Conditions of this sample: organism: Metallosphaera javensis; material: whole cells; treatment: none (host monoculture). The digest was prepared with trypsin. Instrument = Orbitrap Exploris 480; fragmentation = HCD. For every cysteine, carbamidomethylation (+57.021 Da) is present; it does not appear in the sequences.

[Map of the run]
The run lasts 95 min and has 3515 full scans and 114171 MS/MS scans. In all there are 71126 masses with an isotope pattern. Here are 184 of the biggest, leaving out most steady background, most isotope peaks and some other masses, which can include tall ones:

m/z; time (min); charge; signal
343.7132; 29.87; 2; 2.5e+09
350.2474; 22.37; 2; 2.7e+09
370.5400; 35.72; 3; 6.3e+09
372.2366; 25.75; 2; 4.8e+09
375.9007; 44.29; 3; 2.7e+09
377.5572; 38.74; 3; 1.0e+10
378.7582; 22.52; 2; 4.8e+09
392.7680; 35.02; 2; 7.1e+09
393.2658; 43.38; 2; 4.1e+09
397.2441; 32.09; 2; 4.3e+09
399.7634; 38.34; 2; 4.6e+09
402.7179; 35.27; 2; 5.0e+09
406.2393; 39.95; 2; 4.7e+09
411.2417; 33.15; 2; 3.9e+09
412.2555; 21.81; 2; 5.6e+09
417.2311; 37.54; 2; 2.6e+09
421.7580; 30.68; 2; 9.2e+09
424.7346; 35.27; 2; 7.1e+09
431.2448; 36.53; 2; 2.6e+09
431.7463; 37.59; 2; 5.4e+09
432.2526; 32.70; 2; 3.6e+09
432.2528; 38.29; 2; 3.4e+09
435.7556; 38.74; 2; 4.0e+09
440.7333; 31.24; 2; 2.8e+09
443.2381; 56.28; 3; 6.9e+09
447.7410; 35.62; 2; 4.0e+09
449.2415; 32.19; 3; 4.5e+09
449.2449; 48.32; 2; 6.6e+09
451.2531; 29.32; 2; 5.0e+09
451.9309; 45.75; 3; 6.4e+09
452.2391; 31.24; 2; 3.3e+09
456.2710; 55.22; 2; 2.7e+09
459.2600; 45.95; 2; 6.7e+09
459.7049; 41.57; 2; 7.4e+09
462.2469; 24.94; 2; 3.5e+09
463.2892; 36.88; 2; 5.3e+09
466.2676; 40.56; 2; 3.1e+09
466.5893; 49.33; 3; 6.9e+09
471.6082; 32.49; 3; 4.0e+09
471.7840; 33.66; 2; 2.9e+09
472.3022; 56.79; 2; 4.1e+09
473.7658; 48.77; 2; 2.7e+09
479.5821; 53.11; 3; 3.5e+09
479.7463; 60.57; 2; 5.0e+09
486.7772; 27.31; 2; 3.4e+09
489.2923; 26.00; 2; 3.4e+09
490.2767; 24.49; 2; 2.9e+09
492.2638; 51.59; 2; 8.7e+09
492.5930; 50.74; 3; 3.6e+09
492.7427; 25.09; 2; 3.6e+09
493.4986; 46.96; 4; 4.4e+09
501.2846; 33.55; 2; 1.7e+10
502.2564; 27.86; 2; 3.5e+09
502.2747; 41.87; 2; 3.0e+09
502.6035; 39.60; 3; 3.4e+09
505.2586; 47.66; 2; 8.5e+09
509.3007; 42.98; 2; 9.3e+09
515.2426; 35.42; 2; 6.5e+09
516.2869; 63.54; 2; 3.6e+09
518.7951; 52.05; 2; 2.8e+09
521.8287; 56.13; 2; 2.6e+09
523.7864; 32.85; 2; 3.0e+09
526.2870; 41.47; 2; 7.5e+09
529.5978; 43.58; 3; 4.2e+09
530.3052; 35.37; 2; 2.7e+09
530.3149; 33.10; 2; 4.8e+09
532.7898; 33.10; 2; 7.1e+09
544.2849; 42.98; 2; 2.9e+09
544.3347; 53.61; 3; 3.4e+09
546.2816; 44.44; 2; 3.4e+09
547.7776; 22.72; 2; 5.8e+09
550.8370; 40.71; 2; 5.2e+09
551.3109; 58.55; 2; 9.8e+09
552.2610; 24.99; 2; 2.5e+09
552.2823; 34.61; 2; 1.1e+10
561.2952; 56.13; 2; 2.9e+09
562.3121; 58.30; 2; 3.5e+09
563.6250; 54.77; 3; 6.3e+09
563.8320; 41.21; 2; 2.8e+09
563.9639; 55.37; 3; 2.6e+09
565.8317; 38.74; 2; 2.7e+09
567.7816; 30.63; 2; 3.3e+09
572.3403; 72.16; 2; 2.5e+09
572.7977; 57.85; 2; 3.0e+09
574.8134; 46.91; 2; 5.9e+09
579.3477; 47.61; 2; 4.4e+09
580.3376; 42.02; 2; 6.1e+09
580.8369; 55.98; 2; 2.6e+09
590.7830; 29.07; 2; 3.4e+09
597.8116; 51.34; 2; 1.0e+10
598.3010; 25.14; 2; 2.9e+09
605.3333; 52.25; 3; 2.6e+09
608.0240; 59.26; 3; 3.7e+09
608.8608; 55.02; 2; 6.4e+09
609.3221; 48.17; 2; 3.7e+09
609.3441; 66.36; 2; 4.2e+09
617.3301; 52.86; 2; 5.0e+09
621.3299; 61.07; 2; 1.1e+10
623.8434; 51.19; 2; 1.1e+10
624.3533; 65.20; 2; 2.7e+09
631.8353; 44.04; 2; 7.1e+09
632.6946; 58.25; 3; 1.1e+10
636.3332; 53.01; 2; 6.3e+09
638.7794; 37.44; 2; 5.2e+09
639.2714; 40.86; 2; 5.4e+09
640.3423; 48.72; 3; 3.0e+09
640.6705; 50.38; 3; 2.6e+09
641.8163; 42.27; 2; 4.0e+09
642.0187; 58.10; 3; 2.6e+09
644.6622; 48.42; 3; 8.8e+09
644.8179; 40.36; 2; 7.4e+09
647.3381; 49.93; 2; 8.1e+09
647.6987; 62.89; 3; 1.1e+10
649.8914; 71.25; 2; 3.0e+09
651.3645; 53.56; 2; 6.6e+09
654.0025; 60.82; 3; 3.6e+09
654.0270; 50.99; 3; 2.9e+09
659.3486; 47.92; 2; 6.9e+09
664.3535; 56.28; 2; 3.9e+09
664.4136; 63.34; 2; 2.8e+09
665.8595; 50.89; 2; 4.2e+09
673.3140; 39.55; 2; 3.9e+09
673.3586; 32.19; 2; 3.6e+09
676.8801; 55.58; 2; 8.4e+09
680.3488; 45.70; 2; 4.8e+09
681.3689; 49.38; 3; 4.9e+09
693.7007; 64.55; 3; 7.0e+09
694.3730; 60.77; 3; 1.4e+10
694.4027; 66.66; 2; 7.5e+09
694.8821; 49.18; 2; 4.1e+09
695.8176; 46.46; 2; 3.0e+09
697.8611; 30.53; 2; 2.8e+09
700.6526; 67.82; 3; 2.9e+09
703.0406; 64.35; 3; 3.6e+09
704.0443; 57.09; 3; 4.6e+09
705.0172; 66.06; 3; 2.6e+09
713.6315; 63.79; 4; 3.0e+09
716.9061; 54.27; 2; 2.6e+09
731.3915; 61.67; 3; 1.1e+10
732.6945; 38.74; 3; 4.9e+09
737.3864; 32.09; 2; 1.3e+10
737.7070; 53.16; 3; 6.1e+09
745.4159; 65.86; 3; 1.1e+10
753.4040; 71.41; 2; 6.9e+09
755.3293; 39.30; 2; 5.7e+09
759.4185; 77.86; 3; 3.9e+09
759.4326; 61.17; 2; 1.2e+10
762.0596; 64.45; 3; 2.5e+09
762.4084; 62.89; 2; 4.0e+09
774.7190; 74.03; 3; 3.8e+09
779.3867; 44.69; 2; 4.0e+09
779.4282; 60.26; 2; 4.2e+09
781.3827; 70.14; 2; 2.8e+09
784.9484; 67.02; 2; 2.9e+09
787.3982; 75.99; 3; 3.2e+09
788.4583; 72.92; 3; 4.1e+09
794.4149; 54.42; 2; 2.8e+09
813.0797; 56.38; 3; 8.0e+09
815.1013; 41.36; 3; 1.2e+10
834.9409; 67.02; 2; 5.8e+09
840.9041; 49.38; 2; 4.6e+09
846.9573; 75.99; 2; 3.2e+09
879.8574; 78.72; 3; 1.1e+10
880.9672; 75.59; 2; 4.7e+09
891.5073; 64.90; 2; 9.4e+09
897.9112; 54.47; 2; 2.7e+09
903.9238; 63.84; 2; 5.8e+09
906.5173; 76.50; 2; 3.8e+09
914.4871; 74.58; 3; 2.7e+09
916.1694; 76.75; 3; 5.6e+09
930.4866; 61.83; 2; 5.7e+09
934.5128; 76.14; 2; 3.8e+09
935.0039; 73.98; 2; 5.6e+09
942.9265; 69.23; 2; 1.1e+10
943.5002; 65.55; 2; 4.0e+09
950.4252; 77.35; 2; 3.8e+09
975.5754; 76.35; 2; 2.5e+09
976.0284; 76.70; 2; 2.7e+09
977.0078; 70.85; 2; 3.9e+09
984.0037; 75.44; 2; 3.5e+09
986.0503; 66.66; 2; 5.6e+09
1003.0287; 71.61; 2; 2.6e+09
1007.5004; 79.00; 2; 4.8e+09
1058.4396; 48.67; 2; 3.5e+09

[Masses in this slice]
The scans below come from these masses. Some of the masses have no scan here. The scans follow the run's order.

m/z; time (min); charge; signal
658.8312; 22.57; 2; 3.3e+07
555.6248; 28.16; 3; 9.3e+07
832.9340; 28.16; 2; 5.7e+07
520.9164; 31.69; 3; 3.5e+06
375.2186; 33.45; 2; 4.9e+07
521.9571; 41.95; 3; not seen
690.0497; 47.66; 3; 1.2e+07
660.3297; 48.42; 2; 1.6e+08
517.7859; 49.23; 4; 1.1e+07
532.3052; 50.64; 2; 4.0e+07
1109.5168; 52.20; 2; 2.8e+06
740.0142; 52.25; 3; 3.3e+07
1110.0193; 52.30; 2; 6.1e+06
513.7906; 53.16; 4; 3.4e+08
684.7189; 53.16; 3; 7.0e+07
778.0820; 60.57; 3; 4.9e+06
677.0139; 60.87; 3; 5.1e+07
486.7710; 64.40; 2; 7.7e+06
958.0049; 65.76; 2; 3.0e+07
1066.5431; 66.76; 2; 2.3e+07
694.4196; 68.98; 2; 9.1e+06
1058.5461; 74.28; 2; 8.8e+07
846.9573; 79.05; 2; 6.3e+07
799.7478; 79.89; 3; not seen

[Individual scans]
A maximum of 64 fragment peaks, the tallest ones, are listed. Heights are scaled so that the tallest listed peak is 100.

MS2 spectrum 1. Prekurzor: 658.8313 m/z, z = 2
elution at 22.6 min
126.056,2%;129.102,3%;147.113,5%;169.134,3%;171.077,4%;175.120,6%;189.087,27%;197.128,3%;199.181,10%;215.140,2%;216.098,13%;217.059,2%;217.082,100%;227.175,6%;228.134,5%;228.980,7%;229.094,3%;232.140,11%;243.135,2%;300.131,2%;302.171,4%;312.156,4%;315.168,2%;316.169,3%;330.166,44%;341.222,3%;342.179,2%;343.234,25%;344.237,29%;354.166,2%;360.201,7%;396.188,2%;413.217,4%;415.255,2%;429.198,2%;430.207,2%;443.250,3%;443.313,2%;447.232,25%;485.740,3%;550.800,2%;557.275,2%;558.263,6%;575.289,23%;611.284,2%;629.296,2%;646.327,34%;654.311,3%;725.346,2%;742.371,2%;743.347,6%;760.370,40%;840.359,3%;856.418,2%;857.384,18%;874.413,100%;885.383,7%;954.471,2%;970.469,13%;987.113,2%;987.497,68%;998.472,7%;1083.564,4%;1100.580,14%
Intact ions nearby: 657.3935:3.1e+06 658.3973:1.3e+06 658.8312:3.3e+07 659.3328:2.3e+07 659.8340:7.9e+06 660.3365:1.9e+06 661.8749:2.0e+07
Candidates:
#1 SEILNNAQSQGR (very high, 99%)
Identified fragments:
175.120,y1
189.087,a2
199.181,int IL-28
215.140,int EI-28
216.098,int QS
217.082,b2
227.175,int IL
228.134,int LN
229.094,int NN
232.140,y2
243.135,int EI
300.131,int NNA
302.171,a3
312.156,b3-18
330.166,b3
342.179,int LNN
360.201,y3
413.217,int LNNA
415.255,a4
429.198,y8-17^2+
430.207,y4-17
443.250,b4
447.232,y4
485.740,y9-17^2+
550.800,y10^2+
557.275,y5-18
558.263,y5-17
575.289,y5
629.296,y6-17
646.327,y6
654.311,b6-17
725.346,b7-17
742.371,b7
743.347,y7-17
760.370,y7
857.384,y8-17
874.413,y8
970.469,y9-17
987.497,y9
1083.564,y10-17
1100.580,y10

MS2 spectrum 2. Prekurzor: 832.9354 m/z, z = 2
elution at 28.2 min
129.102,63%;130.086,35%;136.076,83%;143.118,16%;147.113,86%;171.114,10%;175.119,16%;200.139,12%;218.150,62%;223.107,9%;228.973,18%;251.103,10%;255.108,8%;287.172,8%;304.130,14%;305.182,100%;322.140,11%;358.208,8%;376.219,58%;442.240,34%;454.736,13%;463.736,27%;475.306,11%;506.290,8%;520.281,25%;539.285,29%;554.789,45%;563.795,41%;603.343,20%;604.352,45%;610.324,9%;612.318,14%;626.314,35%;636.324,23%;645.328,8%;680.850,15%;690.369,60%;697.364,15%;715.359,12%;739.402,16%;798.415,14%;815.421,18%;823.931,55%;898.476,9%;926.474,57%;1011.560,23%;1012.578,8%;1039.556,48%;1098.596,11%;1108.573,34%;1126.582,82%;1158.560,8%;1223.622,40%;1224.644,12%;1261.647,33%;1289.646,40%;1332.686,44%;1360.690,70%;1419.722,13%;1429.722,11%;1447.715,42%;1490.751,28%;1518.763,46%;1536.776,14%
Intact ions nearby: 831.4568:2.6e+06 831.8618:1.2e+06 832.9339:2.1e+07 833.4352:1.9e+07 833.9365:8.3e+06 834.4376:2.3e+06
Candidates:
#1 GIDRPASTQLSYASAK (very high, 99%)
Identified fragments:
129.102,y1-18
130.086,y1-17
136.076,imm(Y)
143.118,a2
147.113,y1
171.114,b2
200.139,y2-18
218.150,y2
223.107,int SY-28
251.103,int SY
287.172,y3-18
304.130,int SYA-18
305.182,y3
322.140,int SYA
358.208,y4-18
376.219,y4
442.240,b4
454.736,b9-18^2+
463.736,b9^2+
520.281,b10^2+
554.789,b11-18^2+
563.795,b11^2+
610.324,b6
612.318,y12^2+
626.314,y6
636.324,b12-18^2+
645.328,b12^2+
680.850,b13^2+
690.369,y13^2+
697.364,b7
715.359,b14-18^2+
739.402,y7
798.415,b8
823.931,prec-18^2+
898.476,a9
926.474,b9
1011.560,a10
1039.556,b10
1098.596,a11
1108.573,b11-18
1126.582,b11
1223.622,y12
1261.647,a12
1289.646,b12
1332.686,a13
1360.690,b13
1419.722,a14
1429.722,b14-18
1447.715,b14
1490.751,a15
1518.763,b15

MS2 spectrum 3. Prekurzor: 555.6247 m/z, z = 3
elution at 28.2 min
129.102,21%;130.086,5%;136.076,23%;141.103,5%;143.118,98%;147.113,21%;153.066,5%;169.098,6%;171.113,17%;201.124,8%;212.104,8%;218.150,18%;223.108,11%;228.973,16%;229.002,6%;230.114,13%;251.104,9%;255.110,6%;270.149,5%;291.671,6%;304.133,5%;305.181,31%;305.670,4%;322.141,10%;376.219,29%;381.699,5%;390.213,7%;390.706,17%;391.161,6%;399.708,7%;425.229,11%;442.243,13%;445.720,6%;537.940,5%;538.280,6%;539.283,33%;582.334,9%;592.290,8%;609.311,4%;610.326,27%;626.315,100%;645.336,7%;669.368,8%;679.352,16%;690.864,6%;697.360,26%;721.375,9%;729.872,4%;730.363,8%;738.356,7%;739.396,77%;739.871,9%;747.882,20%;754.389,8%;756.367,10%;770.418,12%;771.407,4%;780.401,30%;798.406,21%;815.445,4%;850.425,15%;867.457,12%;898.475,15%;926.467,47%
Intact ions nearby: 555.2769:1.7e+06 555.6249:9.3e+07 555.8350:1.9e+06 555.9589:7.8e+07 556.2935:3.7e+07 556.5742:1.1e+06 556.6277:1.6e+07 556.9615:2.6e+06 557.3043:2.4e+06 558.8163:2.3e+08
The same neutral mass as scan 2, at another charge and at about the same time. Shared peaks include that scan's b9, b12^2+, y1, y2, y3, y4, y6 and y7.
Candidates:
#1 GIDRPASTQLSYASAK (very high, 99%)
Identified fragments:
129.102,y1-18
130.086,y1-17
136.076,imm(Y)
141.103,int PA-28
143.118,a2
147.113,y1
169.098,int PA
171.113,b2
201.124,y2-17
212.104,int TQ-18
218.150,y2
223.108,int SY-28
230.114,int TQ
251.104,int SY
270.149,b5^2+
305.181,y3
305.670,b6^2+
322.141,int SYA
376.219,y4
390.706,b8-18^2+
399.708,b8^2+
425.229,y8-18^2+
442.243,b4
582.334,a6
610.326,b6
626.315,y6
645.336,b12^2+
669.368,a7
679.352,b7-18
697.360,b7
721.375,y7-18
739.396,y7
747.882,y14^2+
770.418,a8
780.401,b8-18
798.406,b8
850.425,y8-17
867.457,y8
898.475,a9
926.467,b9

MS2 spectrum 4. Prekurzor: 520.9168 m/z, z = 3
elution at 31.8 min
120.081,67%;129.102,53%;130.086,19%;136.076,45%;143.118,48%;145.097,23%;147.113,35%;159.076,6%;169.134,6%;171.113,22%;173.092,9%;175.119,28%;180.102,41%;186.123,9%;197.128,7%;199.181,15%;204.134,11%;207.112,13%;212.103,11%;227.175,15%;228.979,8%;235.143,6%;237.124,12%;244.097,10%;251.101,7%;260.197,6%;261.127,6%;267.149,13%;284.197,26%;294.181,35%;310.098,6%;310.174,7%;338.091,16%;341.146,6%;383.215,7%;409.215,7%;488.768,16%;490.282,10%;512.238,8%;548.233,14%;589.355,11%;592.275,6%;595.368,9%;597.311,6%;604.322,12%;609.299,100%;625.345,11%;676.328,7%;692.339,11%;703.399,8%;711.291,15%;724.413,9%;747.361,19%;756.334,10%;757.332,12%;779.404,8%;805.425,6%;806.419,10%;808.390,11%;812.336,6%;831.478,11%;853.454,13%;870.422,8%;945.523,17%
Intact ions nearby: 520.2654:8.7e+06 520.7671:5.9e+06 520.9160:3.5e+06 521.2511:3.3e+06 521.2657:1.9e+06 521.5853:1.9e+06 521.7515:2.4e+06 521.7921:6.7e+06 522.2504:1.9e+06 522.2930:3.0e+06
Candidates:
#1 VGKMVSFTYDDNGK (high, 90%)
Identified fragments:
120.081,imm(F)
129.102,a2
130.086,y1-17
136.076,imm(Y)
147.113,y1
186.123,y2-18
204.134,y2
548.233,y5
711.291,y6
812.336,y7

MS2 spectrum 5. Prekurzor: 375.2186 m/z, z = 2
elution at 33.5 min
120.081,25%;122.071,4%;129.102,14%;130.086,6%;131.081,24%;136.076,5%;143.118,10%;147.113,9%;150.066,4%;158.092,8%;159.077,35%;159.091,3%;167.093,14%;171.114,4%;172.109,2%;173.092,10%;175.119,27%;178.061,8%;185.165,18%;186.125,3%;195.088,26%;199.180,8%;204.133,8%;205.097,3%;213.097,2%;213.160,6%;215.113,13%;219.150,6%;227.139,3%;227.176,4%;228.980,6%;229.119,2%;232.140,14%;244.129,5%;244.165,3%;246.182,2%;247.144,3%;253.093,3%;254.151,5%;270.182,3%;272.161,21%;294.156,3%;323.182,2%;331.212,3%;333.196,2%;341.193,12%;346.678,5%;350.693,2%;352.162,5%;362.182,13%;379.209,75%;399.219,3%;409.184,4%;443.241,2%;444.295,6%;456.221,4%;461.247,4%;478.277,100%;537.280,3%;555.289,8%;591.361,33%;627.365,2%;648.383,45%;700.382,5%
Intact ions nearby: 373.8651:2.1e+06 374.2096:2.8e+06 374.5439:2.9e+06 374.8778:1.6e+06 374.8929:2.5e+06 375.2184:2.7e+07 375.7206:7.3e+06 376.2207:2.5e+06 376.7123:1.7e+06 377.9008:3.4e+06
Candidates:
#1 TGLVFGR (very high, 99%)
Identified fragments:
120.081,imm(F)
131.081,a2
143.118,int GL-28
158.092,y1-17
159.077,b2
171.114,int GL
175.119,y1
185.165,int LV-28
205.097,int FG
213.160,int LV
215.113,y2-17
219.150,int VF-28
232.140,y2
244.165,a3
247.144,int VF
254.151,b3-18
270.182,int GLV
272.161,b3
362.182,y3-17
379.209,y3
461.247,y4-17
478.277,y4
591.361,y5
648.383,y6

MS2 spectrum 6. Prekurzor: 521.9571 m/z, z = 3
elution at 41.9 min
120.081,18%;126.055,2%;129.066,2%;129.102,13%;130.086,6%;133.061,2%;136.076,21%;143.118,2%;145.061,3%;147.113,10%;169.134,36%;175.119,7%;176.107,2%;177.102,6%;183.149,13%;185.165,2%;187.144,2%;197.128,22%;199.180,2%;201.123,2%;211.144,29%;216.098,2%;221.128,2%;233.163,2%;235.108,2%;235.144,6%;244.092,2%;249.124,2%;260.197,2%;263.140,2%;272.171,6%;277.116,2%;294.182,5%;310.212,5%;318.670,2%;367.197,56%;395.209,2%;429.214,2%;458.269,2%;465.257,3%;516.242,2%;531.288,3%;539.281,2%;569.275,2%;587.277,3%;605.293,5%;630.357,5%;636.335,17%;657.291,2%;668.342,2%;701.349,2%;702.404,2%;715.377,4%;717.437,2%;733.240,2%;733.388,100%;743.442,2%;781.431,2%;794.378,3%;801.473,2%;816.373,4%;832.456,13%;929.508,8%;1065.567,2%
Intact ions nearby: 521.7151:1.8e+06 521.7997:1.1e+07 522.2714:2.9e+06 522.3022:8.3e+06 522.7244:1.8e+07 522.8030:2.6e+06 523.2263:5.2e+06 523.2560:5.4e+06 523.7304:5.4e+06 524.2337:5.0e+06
Candidates: no confident match

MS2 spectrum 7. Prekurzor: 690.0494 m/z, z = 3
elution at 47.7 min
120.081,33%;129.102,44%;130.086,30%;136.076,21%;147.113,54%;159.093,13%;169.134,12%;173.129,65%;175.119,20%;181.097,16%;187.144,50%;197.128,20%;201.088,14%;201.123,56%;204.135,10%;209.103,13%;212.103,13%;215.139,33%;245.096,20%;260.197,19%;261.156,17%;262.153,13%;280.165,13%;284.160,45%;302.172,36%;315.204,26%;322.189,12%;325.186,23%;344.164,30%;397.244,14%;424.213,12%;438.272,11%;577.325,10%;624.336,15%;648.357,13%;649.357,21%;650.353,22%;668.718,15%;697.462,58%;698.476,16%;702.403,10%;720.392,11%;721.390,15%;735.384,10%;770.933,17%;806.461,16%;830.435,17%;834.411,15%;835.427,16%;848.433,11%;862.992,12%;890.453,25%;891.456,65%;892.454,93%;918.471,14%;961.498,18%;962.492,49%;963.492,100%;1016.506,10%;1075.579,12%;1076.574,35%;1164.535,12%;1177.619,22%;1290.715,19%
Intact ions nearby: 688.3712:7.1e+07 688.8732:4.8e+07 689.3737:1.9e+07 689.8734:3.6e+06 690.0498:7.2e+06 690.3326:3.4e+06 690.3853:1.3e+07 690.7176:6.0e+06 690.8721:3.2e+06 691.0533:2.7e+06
Candidates:
#1 M(ox)PVIAHIGDGNLHPNILLK (very high, 99%)
Identified fragments:
129.102,y1-18
130.086,y1-17
147.113,y1
181.097,b2-64
187.144,y3^2+
245.096,b2
260.197,y2
280.165,b3-64
322.189,int IAH
325.186,int PNI
344.164,b3
438.272,int PNIL
668.718,prec-64^3+
697.462,y6
702.403,y13^2+
770.933,y14^2+
806.461,y15^2+
848.433,b16^2+
862.992,y16^2+
1290.715,y12

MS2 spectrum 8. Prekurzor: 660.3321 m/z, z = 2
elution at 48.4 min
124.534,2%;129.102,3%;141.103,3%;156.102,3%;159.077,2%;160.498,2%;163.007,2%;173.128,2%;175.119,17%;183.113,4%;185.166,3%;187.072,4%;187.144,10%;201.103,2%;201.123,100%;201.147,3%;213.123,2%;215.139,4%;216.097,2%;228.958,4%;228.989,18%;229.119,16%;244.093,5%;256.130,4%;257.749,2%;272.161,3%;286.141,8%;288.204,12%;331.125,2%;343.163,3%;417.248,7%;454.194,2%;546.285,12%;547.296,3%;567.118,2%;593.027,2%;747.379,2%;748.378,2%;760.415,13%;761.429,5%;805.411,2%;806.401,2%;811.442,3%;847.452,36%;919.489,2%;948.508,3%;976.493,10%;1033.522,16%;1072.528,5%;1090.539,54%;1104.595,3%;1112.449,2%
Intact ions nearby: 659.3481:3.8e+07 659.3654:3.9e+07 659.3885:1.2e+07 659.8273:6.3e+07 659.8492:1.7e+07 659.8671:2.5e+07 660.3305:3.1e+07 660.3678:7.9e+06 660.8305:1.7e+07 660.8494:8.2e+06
Candidates:
#1 DIGGESTLEEIR with an M+1 precursor (very high, 99%)
Identified fragments:
159.077,int GE-28
175.119,y1
187.072,int GE
187.144,int TL-28
201.123,a2
215.139,int TL
229.119,b2
244.093,int GGE
286.141,b3
288.204,y2
331.125,int GGES
343.163,b4
417.248,y3
454.194,b5-18
546.285,y4
760.415,y6
847.452,y7
976.493,y8
1033.522,y9
1072.528,y10-18
1090.539,y10

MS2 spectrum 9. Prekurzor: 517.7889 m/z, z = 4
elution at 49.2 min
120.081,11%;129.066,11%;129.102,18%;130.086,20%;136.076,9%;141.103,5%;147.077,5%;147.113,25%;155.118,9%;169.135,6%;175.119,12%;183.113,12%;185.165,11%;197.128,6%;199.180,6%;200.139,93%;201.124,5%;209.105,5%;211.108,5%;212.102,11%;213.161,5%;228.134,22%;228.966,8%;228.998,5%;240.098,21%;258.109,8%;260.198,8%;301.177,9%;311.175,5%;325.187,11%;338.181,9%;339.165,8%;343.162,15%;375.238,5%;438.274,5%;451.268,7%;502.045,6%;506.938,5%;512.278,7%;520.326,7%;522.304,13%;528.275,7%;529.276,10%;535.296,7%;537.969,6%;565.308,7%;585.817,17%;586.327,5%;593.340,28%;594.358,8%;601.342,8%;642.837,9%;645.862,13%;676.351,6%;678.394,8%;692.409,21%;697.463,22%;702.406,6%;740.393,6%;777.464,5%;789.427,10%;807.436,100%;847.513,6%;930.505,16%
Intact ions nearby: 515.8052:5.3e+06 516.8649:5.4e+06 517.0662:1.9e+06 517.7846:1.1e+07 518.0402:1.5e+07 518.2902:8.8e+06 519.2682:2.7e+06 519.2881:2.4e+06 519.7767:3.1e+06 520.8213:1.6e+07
The same neutral mass as scan 7, in a different charge state, but 2 min later. The peaks in common include that scan's y1, y2, y6 and y13^2+.
Candidates:
#1 M(ox)PVIAHIGDGNLHPNILLK (high, 90%)
Identified fragments:
129.102,y1-18
130.086,y1-17
147.113,y1
260.198,y2
537.969,y15^3+
645.862,y12^2+
697.463,y6
702.406,y13^2+

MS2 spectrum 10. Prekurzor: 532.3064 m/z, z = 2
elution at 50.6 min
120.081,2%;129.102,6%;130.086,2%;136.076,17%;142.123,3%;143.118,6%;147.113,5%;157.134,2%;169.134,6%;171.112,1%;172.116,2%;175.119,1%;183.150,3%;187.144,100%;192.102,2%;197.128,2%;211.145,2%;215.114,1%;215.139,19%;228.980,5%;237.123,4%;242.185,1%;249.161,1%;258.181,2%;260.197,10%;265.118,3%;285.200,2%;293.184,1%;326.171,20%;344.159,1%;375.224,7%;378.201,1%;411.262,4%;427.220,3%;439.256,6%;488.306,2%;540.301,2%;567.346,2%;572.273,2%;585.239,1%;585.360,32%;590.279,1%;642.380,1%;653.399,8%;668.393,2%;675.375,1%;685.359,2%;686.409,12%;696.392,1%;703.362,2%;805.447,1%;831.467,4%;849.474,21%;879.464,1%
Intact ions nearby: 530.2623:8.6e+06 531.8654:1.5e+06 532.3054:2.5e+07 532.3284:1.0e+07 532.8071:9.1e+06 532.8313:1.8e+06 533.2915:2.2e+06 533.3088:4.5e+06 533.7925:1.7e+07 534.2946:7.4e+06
Candidates:
#1 TLYTPLDLK (very high, 99%)
Identified fragments:
129.102,y1-18
130.086,y1-17
136.076,imm(Y)
147.113,y1
183.150,int PL-28
187.144,a2
197.128,b2-18
211.145,int PL
215.139,b2
237.123,int YT-28
242.185,y2-18
260.197,y2
265.118,int YT
293.184,y5^2+
326.171,int PLD
375.224,y3
378.201,b3
427.220,int TPLD
439.256,int PLDL
488.306,y4
567.346,y5-18
585.360,y5
668.393,y6-18
686.409,y6
831.467,y7-18
849.474,y7

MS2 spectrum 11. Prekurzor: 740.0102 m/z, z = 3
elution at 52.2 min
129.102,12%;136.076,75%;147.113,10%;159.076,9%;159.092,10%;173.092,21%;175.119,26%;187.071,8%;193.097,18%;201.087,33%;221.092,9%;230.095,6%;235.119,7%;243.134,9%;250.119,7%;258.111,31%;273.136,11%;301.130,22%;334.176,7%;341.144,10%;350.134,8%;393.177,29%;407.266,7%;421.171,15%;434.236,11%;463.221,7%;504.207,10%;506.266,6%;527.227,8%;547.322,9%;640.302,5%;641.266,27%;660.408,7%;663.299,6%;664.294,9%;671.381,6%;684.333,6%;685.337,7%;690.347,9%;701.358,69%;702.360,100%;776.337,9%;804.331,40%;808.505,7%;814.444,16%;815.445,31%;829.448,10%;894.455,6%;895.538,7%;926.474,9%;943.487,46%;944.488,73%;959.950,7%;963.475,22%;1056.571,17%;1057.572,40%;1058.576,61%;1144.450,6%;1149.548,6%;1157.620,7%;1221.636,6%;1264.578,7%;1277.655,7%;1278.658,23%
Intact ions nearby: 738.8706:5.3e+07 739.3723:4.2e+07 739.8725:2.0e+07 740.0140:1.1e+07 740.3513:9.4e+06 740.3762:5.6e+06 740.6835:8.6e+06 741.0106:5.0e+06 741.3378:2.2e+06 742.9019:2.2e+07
Candidates:
#1 HYPENYPCTINSATYFLK (very high, 99%)
Identified fragments:
129.102,y1-18
136.076,imm(Y)
147.113,y1
273.136,a2
301.130,b2
341.144,int PEN
407.266,y3
504.207,int YPEN
527.227,b4
641.266,b5
671.381,y5
776.337,a6
804.331,b6
829.448,y7
943.487,y8
1056.571,y9
1144.450,b9-18
1157.620,y10
Likely also present: AEGYIEIPSNLDR (2+), giving y1 175.119, b2 201.087, b3 258.111, b4 421.171, b6 663.299, y6 701.358, y7 814.444

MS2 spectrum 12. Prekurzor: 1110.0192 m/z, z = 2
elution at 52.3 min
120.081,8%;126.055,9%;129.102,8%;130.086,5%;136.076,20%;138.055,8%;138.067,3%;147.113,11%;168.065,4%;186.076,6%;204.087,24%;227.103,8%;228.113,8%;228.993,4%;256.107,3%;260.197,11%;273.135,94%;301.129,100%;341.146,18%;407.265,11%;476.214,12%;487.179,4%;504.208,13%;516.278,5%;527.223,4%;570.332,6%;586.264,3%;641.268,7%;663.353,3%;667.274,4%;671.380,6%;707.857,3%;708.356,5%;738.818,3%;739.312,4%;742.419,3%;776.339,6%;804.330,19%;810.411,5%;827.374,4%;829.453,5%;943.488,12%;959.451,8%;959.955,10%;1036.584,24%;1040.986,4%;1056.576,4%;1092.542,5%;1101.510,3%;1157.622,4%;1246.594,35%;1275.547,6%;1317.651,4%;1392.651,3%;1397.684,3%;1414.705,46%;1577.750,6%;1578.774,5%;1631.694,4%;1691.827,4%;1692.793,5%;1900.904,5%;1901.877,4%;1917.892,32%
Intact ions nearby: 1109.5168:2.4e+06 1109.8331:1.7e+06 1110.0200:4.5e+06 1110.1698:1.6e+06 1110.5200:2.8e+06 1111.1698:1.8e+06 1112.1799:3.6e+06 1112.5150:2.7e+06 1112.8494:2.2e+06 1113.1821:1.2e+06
Candidates:
#1 HYPENYPCTINSATYFLK with an M+1 precursor (very high, 99%)
Identified fragments:
120.081,imm(F)
129.102,y1-18
130.086,y1-17
136.076,imm(Y)
147.113,y1
227.103,int PE
260.197,y2
273.135,a2
301.129,b2
341.146,int PEN
407.265,y3
504.208,int YPEN
527.223,b4
570.332,y4
586.264,int PCTIN
641.268,b5
671.380,y5
707.857,y12^2+
708.356,y12^2+ M+1
738.818,b12^2+
742.419,y6
776.339,a6
804.330,b6
829.453,y7
943.488,y8
959.451,y16^2+
959.955,y16^2+ M+1
1040.986,y17^2+
1056.576,y9
1157.622,y10
1275.547,b10
1317.651,y11
1397.684,y12-17
1414.705,y12
1577.750,y13
1631.694,b14-17
1691.827,y14
1900.904,y16-17
1917.892,y16

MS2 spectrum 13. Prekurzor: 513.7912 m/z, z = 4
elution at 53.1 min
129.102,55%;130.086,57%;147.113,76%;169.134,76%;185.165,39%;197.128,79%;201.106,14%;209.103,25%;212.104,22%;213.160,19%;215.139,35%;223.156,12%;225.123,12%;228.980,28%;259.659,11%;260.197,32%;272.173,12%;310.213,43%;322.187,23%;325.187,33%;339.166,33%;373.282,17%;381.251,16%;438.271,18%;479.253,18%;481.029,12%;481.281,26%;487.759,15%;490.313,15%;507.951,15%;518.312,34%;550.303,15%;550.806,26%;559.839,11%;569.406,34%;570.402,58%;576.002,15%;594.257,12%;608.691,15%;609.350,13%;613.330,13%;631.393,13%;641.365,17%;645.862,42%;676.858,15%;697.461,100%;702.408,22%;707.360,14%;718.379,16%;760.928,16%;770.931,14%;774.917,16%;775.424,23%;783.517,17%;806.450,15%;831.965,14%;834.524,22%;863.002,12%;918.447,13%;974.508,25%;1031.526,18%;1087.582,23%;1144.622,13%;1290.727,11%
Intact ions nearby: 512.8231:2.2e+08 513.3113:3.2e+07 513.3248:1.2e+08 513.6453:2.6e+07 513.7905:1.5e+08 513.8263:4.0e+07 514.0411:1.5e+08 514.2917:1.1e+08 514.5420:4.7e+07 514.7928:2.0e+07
Compared with scan 7, the neutral mass is about 15.99 Da lighter. Shared peaks include scan 7's y1, y2, y6, y12, y13^2+, y14^2+, y15^2+ and y16^2+.
Candidates:
#1 MPVIAHIGDGNLHPNILLK (very high, 99%)
Identified fragments:
129.102,y1-18
130.086,y1-17
147.113,y1
201.106,a2
260.197,y2
310.213,int PVI
322.187,int IAH
325.187,int PNI
373.282,y3
381.251,int PVIA
438.271,int PNIL
481.029,y18^4+
481.281,y18^4+ M+1
518.312,int PVIAH
559.839,y10^2+
608.691,y17^3+
631.393,int PVIAHI
645.862,y12^2+
697.461,y6
702.408,y13^2+
770.931,y14^2+
806.450,y15^2+
834.524,y7
863.002,y16^2+
1290.727,y12

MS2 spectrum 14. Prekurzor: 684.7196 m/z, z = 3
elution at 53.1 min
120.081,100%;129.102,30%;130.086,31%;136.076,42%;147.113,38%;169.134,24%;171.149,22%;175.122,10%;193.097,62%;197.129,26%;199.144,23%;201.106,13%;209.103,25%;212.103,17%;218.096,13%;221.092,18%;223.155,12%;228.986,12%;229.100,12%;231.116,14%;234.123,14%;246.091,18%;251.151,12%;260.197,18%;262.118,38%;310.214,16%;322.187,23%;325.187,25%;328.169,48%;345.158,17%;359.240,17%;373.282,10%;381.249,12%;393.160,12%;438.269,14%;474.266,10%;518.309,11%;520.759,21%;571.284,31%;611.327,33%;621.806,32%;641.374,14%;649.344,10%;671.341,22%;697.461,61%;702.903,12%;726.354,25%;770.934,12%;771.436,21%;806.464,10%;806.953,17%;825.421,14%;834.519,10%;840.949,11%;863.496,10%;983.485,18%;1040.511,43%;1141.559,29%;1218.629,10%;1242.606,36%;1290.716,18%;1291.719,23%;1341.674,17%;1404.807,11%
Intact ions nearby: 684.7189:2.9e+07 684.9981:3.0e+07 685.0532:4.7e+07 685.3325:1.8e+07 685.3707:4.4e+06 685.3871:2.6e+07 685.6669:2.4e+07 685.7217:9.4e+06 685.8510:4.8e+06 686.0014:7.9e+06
Same neutral mass as scan 13, at another charge and at about the same time. Recurring here: that scan's y1, y2, y3, y6, y7, y12 and y14^2+.
Candidates:
#1 MPVIAHIGDGNLHPNILLK (very high, 99%)
Identified fragments:
129.102,y1-18
130.086,y1-17
147.113,y1
201.106,a2
229.100,b2
260.197,y2
310.214,int PVI
322.187,int IAH
325.187,int PNI
328.169,b3
373.282,y3
381.249,int PVIA
438.269,int PNIL
518.309,int PVIAH
649.344,b6
697.461,y6
770.934,y14^2+
771.436,y14^2+ M+1
834.519,y7
1218.629,b12
1290.716,y12
1291.719,y12 M+1

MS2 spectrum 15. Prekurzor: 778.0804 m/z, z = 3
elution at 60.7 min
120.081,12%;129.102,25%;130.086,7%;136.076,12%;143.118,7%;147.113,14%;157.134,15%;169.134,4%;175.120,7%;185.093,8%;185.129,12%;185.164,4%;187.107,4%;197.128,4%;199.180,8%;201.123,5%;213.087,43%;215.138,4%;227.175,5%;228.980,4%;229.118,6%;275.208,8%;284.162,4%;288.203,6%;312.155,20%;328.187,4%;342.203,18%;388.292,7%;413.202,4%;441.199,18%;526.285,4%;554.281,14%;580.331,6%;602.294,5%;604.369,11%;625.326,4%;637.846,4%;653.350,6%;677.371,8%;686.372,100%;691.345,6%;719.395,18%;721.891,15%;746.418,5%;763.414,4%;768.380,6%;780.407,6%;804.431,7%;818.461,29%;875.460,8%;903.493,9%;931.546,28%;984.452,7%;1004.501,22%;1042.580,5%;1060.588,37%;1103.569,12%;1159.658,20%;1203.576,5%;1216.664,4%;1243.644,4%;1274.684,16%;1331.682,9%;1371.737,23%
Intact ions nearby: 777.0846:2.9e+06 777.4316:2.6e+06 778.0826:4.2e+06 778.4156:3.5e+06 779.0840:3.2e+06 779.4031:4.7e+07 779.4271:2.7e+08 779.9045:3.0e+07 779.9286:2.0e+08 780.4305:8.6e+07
Candidates:
#1 SPIIHQNNSPDIIVLVDCGIK (high, 90%)
Identified fragments:
129.102,y1-18
130.086,y1-17
147.113,y1
185.093,b2
602.294,b11^2+
691.345,y6
804.431,y7
903.493,y8
1203.576,b11

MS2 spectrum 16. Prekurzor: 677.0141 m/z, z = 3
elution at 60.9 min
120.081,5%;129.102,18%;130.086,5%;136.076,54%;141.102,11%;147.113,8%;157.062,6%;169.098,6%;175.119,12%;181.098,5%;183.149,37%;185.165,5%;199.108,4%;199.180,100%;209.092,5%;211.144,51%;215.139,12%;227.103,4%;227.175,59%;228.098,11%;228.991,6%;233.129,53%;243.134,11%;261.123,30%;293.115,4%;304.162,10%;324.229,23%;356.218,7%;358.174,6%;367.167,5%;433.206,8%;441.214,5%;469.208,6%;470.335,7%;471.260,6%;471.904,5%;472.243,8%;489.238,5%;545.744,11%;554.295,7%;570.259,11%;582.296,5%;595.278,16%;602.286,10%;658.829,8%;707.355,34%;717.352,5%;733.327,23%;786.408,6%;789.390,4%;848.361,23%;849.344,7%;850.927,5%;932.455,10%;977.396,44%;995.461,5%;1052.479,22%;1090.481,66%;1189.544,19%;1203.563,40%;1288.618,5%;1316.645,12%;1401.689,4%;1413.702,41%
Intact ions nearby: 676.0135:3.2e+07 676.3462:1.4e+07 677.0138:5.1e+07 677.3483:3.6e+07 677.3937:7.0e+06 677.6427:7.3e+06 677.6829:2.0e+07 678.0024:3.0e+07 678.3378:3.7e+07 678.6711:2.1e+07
Candidates: unidentified

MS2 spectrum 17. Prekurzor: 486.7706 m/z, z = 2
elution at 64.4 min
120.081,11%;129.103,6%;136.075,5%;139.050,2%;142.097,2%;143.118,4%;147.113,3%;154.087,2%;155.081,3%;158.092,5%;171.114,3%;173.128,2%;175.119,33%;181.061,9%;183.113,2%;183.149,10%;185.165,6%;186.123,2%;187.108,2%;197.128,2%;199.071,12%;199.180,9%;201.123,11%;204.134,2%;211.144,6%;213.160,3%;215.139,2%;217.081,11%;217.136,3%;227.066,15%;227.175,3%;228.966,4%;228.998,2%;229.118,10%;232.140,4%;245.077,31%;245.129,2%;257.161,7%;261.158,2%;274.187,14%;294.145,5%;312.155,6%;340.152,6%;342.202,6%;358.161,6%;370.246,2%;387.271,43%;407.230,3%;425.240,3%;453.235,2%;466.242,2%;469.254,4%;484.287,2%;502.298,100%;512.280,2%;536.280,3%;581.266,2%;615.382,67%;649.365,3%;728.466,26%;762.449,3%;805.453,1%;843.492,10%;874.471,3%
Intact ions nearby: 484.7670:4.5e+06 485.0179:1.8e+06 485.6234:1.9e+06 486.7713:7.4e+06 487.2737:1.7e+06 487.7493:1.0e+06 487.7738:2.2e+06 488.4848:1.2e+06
Candidates:
#1 EDLLDLVR (moderate, 80%)
#2 EDLIDLVR (very low, 20%)
The sequence fits with Ile and with Leu.
Identified fragments for the first candidate:
158.092,y1-17
175.119,y1
185.165,int LV-28
199.180,int LL-28
201.123,int DL-28
213.160,int LV
217.081,a2
227.066,b2-18
227.175,int LL
229.118,int DL
245.077,b2
257.161,y2-17
274.187,y2
340.152,b3-18
342.202,int DLL
358.161,b3
370.246,y3-17
387.271,y3
453.235,b4-18
484.287,y4-18
502.298,y4
615.382,y5
728.466,y6
843.492,y7

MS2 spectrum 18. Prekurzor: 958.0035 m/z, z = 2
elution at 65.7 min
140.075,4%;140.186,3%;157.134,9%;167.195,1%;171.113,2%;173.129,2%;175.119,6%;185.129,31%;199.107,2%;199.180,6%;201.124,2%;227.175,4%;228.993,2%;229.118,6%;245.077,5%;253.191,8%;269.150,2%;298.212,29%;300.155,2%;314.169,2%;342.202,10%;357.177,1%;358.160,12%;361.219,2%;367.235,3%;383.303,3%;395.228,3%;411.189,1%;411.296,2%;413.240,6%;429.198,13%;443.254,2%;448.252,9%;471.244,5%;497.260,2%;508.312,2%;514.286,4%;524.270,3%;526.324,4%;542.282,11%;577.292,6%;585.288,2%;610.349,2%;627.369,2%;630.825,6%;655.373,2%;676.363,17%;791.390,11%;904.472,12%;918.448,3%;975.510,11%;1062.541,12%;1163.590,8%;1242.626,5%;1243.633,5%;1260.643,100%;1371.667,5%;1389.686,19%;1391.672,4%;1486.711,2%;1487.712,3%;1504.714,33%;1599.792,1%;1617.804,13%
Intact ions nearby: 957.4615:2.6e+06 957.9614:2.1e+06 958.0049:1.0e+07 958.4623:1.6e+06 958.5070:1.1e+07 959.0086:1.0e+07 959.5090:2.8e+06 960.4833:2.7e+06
Candidates:
#1 LAILDEPTSALDVESSVR (very high, 99%)
Identified fragments:
157.134,a2
171.113,int PT-28
175.119,y1
185.129,b2
199.107,int PT
199.180,int IL-28
201.124,int LD-28
227.175,int IL
229.118,int LD
245.077,int DE
298.212,b3
300.155,int ALD
342.202,int ILD
357.177,int PTSA
358.160,int LDE
361.219,y3
383.303,a4
411.296,b4
413.240,int AILD
448.252,y4
471.244,int ILDE
508.312,b5-18
526.324,b5
577.292,y5
585.288,int PTSALD
627.369,a6
630.825,y12^2+
655.373,b6
676.363,y6
791.390,y7
904.472,y8
975.510,y9
1062.541,y10
1163.590,y11
1242.626,y12-18
1243.633,y12-18 M+1
1260.643,y12
1371.667,y13-18
1389.686,y13
1486.711,y14-18
1487.712,y14-18 M+1
1504.714,y14
1599.792,y15-18
1617.804,y15

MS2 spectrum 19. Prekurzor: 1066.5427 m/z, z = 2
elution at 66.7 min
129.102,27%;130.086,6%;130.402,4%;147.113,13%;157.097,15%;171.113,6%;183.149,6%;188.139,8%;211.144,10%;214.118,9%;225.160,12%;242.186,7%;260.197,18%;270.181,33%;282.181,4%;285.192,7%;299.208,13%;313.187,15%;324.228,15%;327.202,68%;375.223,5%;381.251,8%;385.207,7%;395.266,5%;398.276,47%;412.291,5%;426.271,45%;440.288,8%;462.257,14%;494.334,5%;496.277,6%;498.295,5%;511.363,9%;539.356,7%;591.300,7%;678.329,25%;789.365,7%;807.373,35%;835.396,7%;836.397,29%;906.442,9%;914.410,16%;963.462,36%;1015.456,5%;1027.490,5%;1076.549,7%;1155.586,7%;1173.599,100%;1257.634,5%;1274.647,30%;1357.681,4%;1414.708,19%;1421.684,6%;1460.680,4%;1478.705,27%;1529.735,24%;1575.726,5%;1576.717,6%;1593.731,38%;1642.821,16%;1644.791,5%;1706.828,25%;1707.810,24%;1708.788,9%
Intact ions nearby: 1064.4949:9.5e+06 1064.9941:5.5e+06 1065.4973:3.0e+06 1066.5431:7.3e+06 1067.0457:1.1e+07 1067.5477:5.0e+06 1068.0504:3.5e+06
Candidates:
#1 GVLGVIDGM(ox)TPLGVESESDIK (very high, 99%)
Identified fragments:
129.102,a2
130.086,y1-17
147.113,y1
157.097,b2
171.113,int LG
183.149,int PL-28
211.144,int PL
242.186,a3
260.197,y2
270.181,b3
299.208,a4
327.202,b4
375.223,y3
385.207,int GVID
398.276,a5
426.271,b5
462.257,y4
496.277,int PLGVE
511.363,a6
539.356,b6
591.300,y5
678.329,y6
789.365,y7-18
807.373,y7
906.442,y8
963.462,y9
1076.549,y10
1155.586,y11-18
1173.599,y11
1274.647,y12
1357.681,y13-64
1414.708,y14-64
1421.684,y13
1478.705,y14
1529.735,y15-64
1575.726,y15-18
1576.717,y15-17
1593.731,y15
1642.821,y16-64
1706.828,y16

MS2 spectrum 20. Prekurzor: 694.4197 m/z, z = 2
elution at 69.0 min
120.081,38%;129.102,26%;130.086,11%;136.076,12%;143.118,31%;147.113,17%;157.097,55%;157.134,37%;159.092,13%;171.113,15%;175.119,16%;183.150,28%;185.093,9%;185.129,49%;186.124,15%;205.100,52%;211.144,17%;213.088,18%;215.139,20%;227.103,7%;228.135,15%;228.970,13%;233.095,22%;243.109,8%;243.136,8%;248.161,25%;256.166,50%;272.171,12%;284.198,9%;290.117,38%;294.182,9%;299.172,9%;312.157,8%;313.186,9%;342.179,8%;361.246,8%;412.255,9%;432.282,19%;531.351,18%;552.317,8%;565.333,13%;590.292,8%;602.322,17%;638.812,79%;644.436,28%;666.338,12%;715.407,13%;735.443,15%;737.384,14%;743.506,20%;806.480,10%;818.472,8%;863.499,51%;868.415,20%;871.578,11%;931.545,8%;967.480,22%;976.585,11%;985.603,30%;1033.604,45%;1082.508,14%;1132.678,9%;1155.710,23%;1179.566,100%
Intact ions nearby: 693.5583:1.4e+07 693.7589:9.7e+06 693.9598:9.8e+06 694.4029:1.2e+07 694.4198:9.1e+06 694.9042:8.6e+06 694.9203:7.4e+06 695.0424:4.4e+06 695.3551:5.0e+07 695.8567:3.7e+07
Candidates:
#1 ALAVGIGAGIGTIFK (very high, 99%)
Identified fragments:
120.081,imm(F)
129.102,y1-18
130.086,y1-17
147.113,y1
157.134,a2
185.129,b2
228.135,int AVG
256.166,b3
284.198,int LAV
294.182,y2
299.172,int GIGA
412.255,b5
565.333,y5
735.443,y7
806.480,y8
863.499,y9
976.585,y10
1033.604,y11
1132.678,y12
Likely also present: TMGLNQVIVAITK (2+), giving b2 233.095, y2 248.161, b3 290.117, y3 361.246, y4 432.282, y5 531.351, y6 644.436, y7 743.506, y9 985.603, y11 1155.710

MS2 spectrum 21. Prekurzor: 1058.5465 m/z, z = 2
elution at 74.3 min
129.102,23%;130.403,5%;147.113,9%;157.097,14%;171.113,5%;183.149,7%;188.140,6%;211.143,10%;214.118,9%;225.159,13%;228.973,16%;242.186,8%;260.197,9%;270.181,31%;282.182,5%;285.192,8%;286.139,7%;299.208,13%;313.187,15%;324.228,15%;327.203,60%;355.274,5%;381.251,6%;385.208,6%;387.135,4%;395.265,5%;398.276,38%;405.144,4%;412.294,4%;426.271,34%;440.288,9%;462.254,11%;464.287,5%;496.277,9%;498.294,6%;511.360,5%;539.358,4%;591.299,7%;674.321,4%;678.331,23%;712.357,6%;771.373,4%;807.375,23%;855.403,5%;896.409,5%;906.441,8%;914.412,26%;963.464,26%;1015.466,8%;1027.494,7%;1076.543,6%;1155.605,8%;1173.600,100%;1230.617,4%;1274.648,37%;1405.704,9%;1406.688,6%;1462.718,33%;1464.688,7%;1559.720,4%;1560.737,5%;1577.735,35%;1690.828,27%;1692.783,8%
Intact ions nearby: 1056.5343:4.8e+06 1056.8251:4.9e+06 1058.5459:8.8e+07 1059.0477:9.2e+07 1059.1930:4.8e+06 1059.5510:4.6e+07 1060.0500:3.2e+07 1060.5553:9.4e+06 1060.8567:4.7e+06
Compared with scan 19, the neutral mass is about 15.99 Da lighter. The peaks in common include scan 19's y5, y6, y7, y8, y9, y10, y11 and y12. Moved by the same mass: scan 19's y14 to 1462.718, y15 to 1577.735, y16 to 1690.828.
Candidates:
#1 GVLGVIDGMTPLGVESESDIK (very high, 99%)
Identified fragments:
129.102,a2
147.113,y1
157.097,b2
171.113,int LG
183.149,int PL-28
211.143,int PL
242.186,a3
260.197,y2
270.181,b3
286.139,int IDG
299.208,a4
327.203,b4
385.208,int GVID
398.276,a5
405.144,int DGMT
426.271,b5
462.254,y4
496.277,int PLGVE
511.360,a6
539.358,b6
591.299,y5
678.331,y6
807.375,y7
906.441,y8
963.464,y9
1076.543,y10
1173.600,y11
1274.648,y12
1462.718,y14
1559.720,y15-18
1560.737,y15-18 M+1
1577.735,y15
1690.828,y16

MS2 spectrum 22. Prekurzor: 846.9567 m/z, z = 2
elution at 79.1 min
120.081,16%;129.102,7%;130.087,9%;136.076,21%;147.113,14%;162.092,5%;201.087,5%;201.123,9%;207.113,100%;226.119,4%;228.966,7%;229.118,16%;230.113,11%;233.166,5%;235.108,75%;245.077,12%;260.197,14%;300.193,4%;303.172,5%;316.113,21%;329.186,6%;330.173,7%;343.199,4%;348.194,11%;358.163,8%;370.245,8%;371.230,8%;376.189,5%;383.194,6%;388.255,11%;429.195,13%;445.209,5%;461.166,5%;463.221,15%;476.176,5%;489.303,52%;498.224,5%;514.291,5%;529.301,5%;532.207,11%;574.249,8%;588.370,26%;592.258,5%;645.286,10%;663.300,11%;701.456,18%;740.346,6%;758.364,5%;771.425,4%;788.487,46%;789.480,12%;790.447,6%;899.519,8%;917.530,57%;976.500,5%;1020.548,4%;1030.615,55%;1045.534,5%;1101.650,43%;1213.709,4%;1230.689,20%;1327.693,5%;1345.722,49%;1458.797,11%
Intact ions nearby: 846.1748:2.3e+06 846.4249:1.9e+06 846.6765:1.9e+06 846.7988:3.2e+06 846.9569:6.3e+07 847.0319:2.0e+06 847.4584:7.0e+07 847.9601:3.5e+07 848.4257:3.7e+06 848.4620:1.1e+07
Candidates:
#1 SFIDEALESLVTQIK (very high, 99%)
Identified fragments:
120.081,imm(F)
129.102,y1-18
130.087,y1-17
147.113,y1
201.087,int EA
201.123,int SL
207.113,a2
229.118,int ID
230.113,int TQ
235.108,b2
245.077,int DE
260.197,y2
300.193,int SLV
316.113,int DEA
343.199,int TQI
348.194,b3
358.163,int IDE
370.245,y3-18
371.230,y3-17
376.189,int FID
388.255,y3
429.195,int IDEA
445.209,b4-18
463.221,b4
489.303,y4
574.249,b5-18
588.370,y5
592.258,b5
645.286,b6-18
663.300,b6
701.456,y6
788.487,y7
899.519,y8-18
917.530,y8
1030.615,y9
1101.650,y10
1230.689,y11
1345.722,y12
1458.797,y13

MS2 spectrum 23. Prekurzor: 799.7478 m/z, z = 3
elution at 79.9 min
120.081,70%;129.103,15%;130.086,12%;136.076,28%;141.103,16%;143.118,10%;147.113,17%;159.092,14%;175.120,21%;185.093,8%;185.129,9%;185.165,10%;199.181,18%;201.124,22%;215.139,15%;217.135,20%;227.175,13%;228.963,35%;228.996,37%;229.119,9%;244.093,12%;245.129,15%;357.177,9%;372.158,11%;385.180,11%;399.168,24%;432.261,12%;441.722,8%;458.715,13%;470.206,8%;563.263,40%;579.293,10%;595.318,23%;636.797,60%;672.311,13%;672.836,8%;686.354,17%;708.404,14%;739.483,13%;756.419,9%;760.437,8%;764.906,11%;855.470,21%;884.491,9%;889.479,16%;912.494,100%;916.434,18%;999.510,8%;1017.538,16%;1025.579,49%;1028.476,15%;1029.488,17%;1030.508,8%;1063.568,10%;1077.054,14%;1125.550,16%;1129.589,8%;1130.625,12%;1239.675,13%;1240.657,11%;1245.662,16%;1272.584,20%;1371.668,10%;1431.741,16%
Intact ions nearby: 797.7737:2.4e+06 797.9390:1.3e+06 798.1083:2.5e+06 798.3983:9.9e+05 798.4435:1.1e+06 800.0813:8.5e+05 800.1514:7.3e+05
Candidates:
#1 FPDGREVDIQDVIGFLYGLSR with an M+1 precursor (very high, 99%)
Identified fragments:
120.081,imm(F)
136.076,imm(Y)
175.120,y1
201.124,int LS
217.135,a2
229.119,int EV
244.093,int QD
245.129,b2
357.177,int DIQ
399.168,b4-18
432.261,y4
458.715,b8^2+
579.293,b10^2+
595.318,y5
636.797,b11^2+
708.404,y6
855.470,y7
912.494,y8
916.434,b8
1025.579,y9
1029.488,b9
1239.675,y11
1272.584,b11
1371.668,b12

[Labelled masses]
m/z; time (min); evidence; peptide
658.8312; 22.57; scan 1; SEILNNAQSQGR
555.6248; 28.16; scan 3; GIDRPASTQLSYASAK
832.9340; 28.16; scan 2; GIDRPASTQLSYASAK
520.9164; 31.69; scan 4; VGKMVSFTYDDNGK
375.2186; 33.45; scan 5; TGLVFGR
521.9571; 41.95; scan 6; unknown
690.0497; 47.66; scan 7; M(ox)PVIAHIGDGNLHPNILLK
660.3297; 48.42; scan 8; DIGGESTLEEIR with an M+1 precursor
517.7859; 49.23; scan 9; M(ox)PVIAHIGDGNLHPNILLK
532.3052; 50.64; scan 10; TLYTPLDLK
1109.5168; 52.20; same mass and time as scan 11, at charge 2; HYPENYPCTINSATYFLK
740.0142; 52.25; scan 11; HYPENYPCTINSATYFLK
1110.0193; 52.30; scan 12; HYPENYPCTINSATYFLK with an M+1 precursor
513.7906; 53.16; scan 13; MPVIAHIGDGNLHPNILLK
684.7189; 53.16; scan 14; MPVIAHIGDGNLHPNILLK
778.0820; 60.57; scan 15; SPIIHQNNSPDIIVLVDCGIK
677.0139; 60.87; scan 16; unknown
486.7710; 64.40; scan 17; EDLLDLVR (I or L uncertain)
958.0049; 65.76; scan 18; LAILDEPTSALDVESSVR
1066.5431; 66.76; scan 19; GVLGVIDGM(ox)TPLGVESESDIK
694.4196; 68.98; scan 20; ALAVGIGAGIGTIFK
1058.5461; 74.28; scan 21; GVLGVIDGMTPLGVESESDIK
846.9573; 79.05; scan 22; SFIDEALESLVTQIK
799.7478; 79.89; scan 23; FPDGREVDIQDVIGFLYGLSR with an M+1 precursor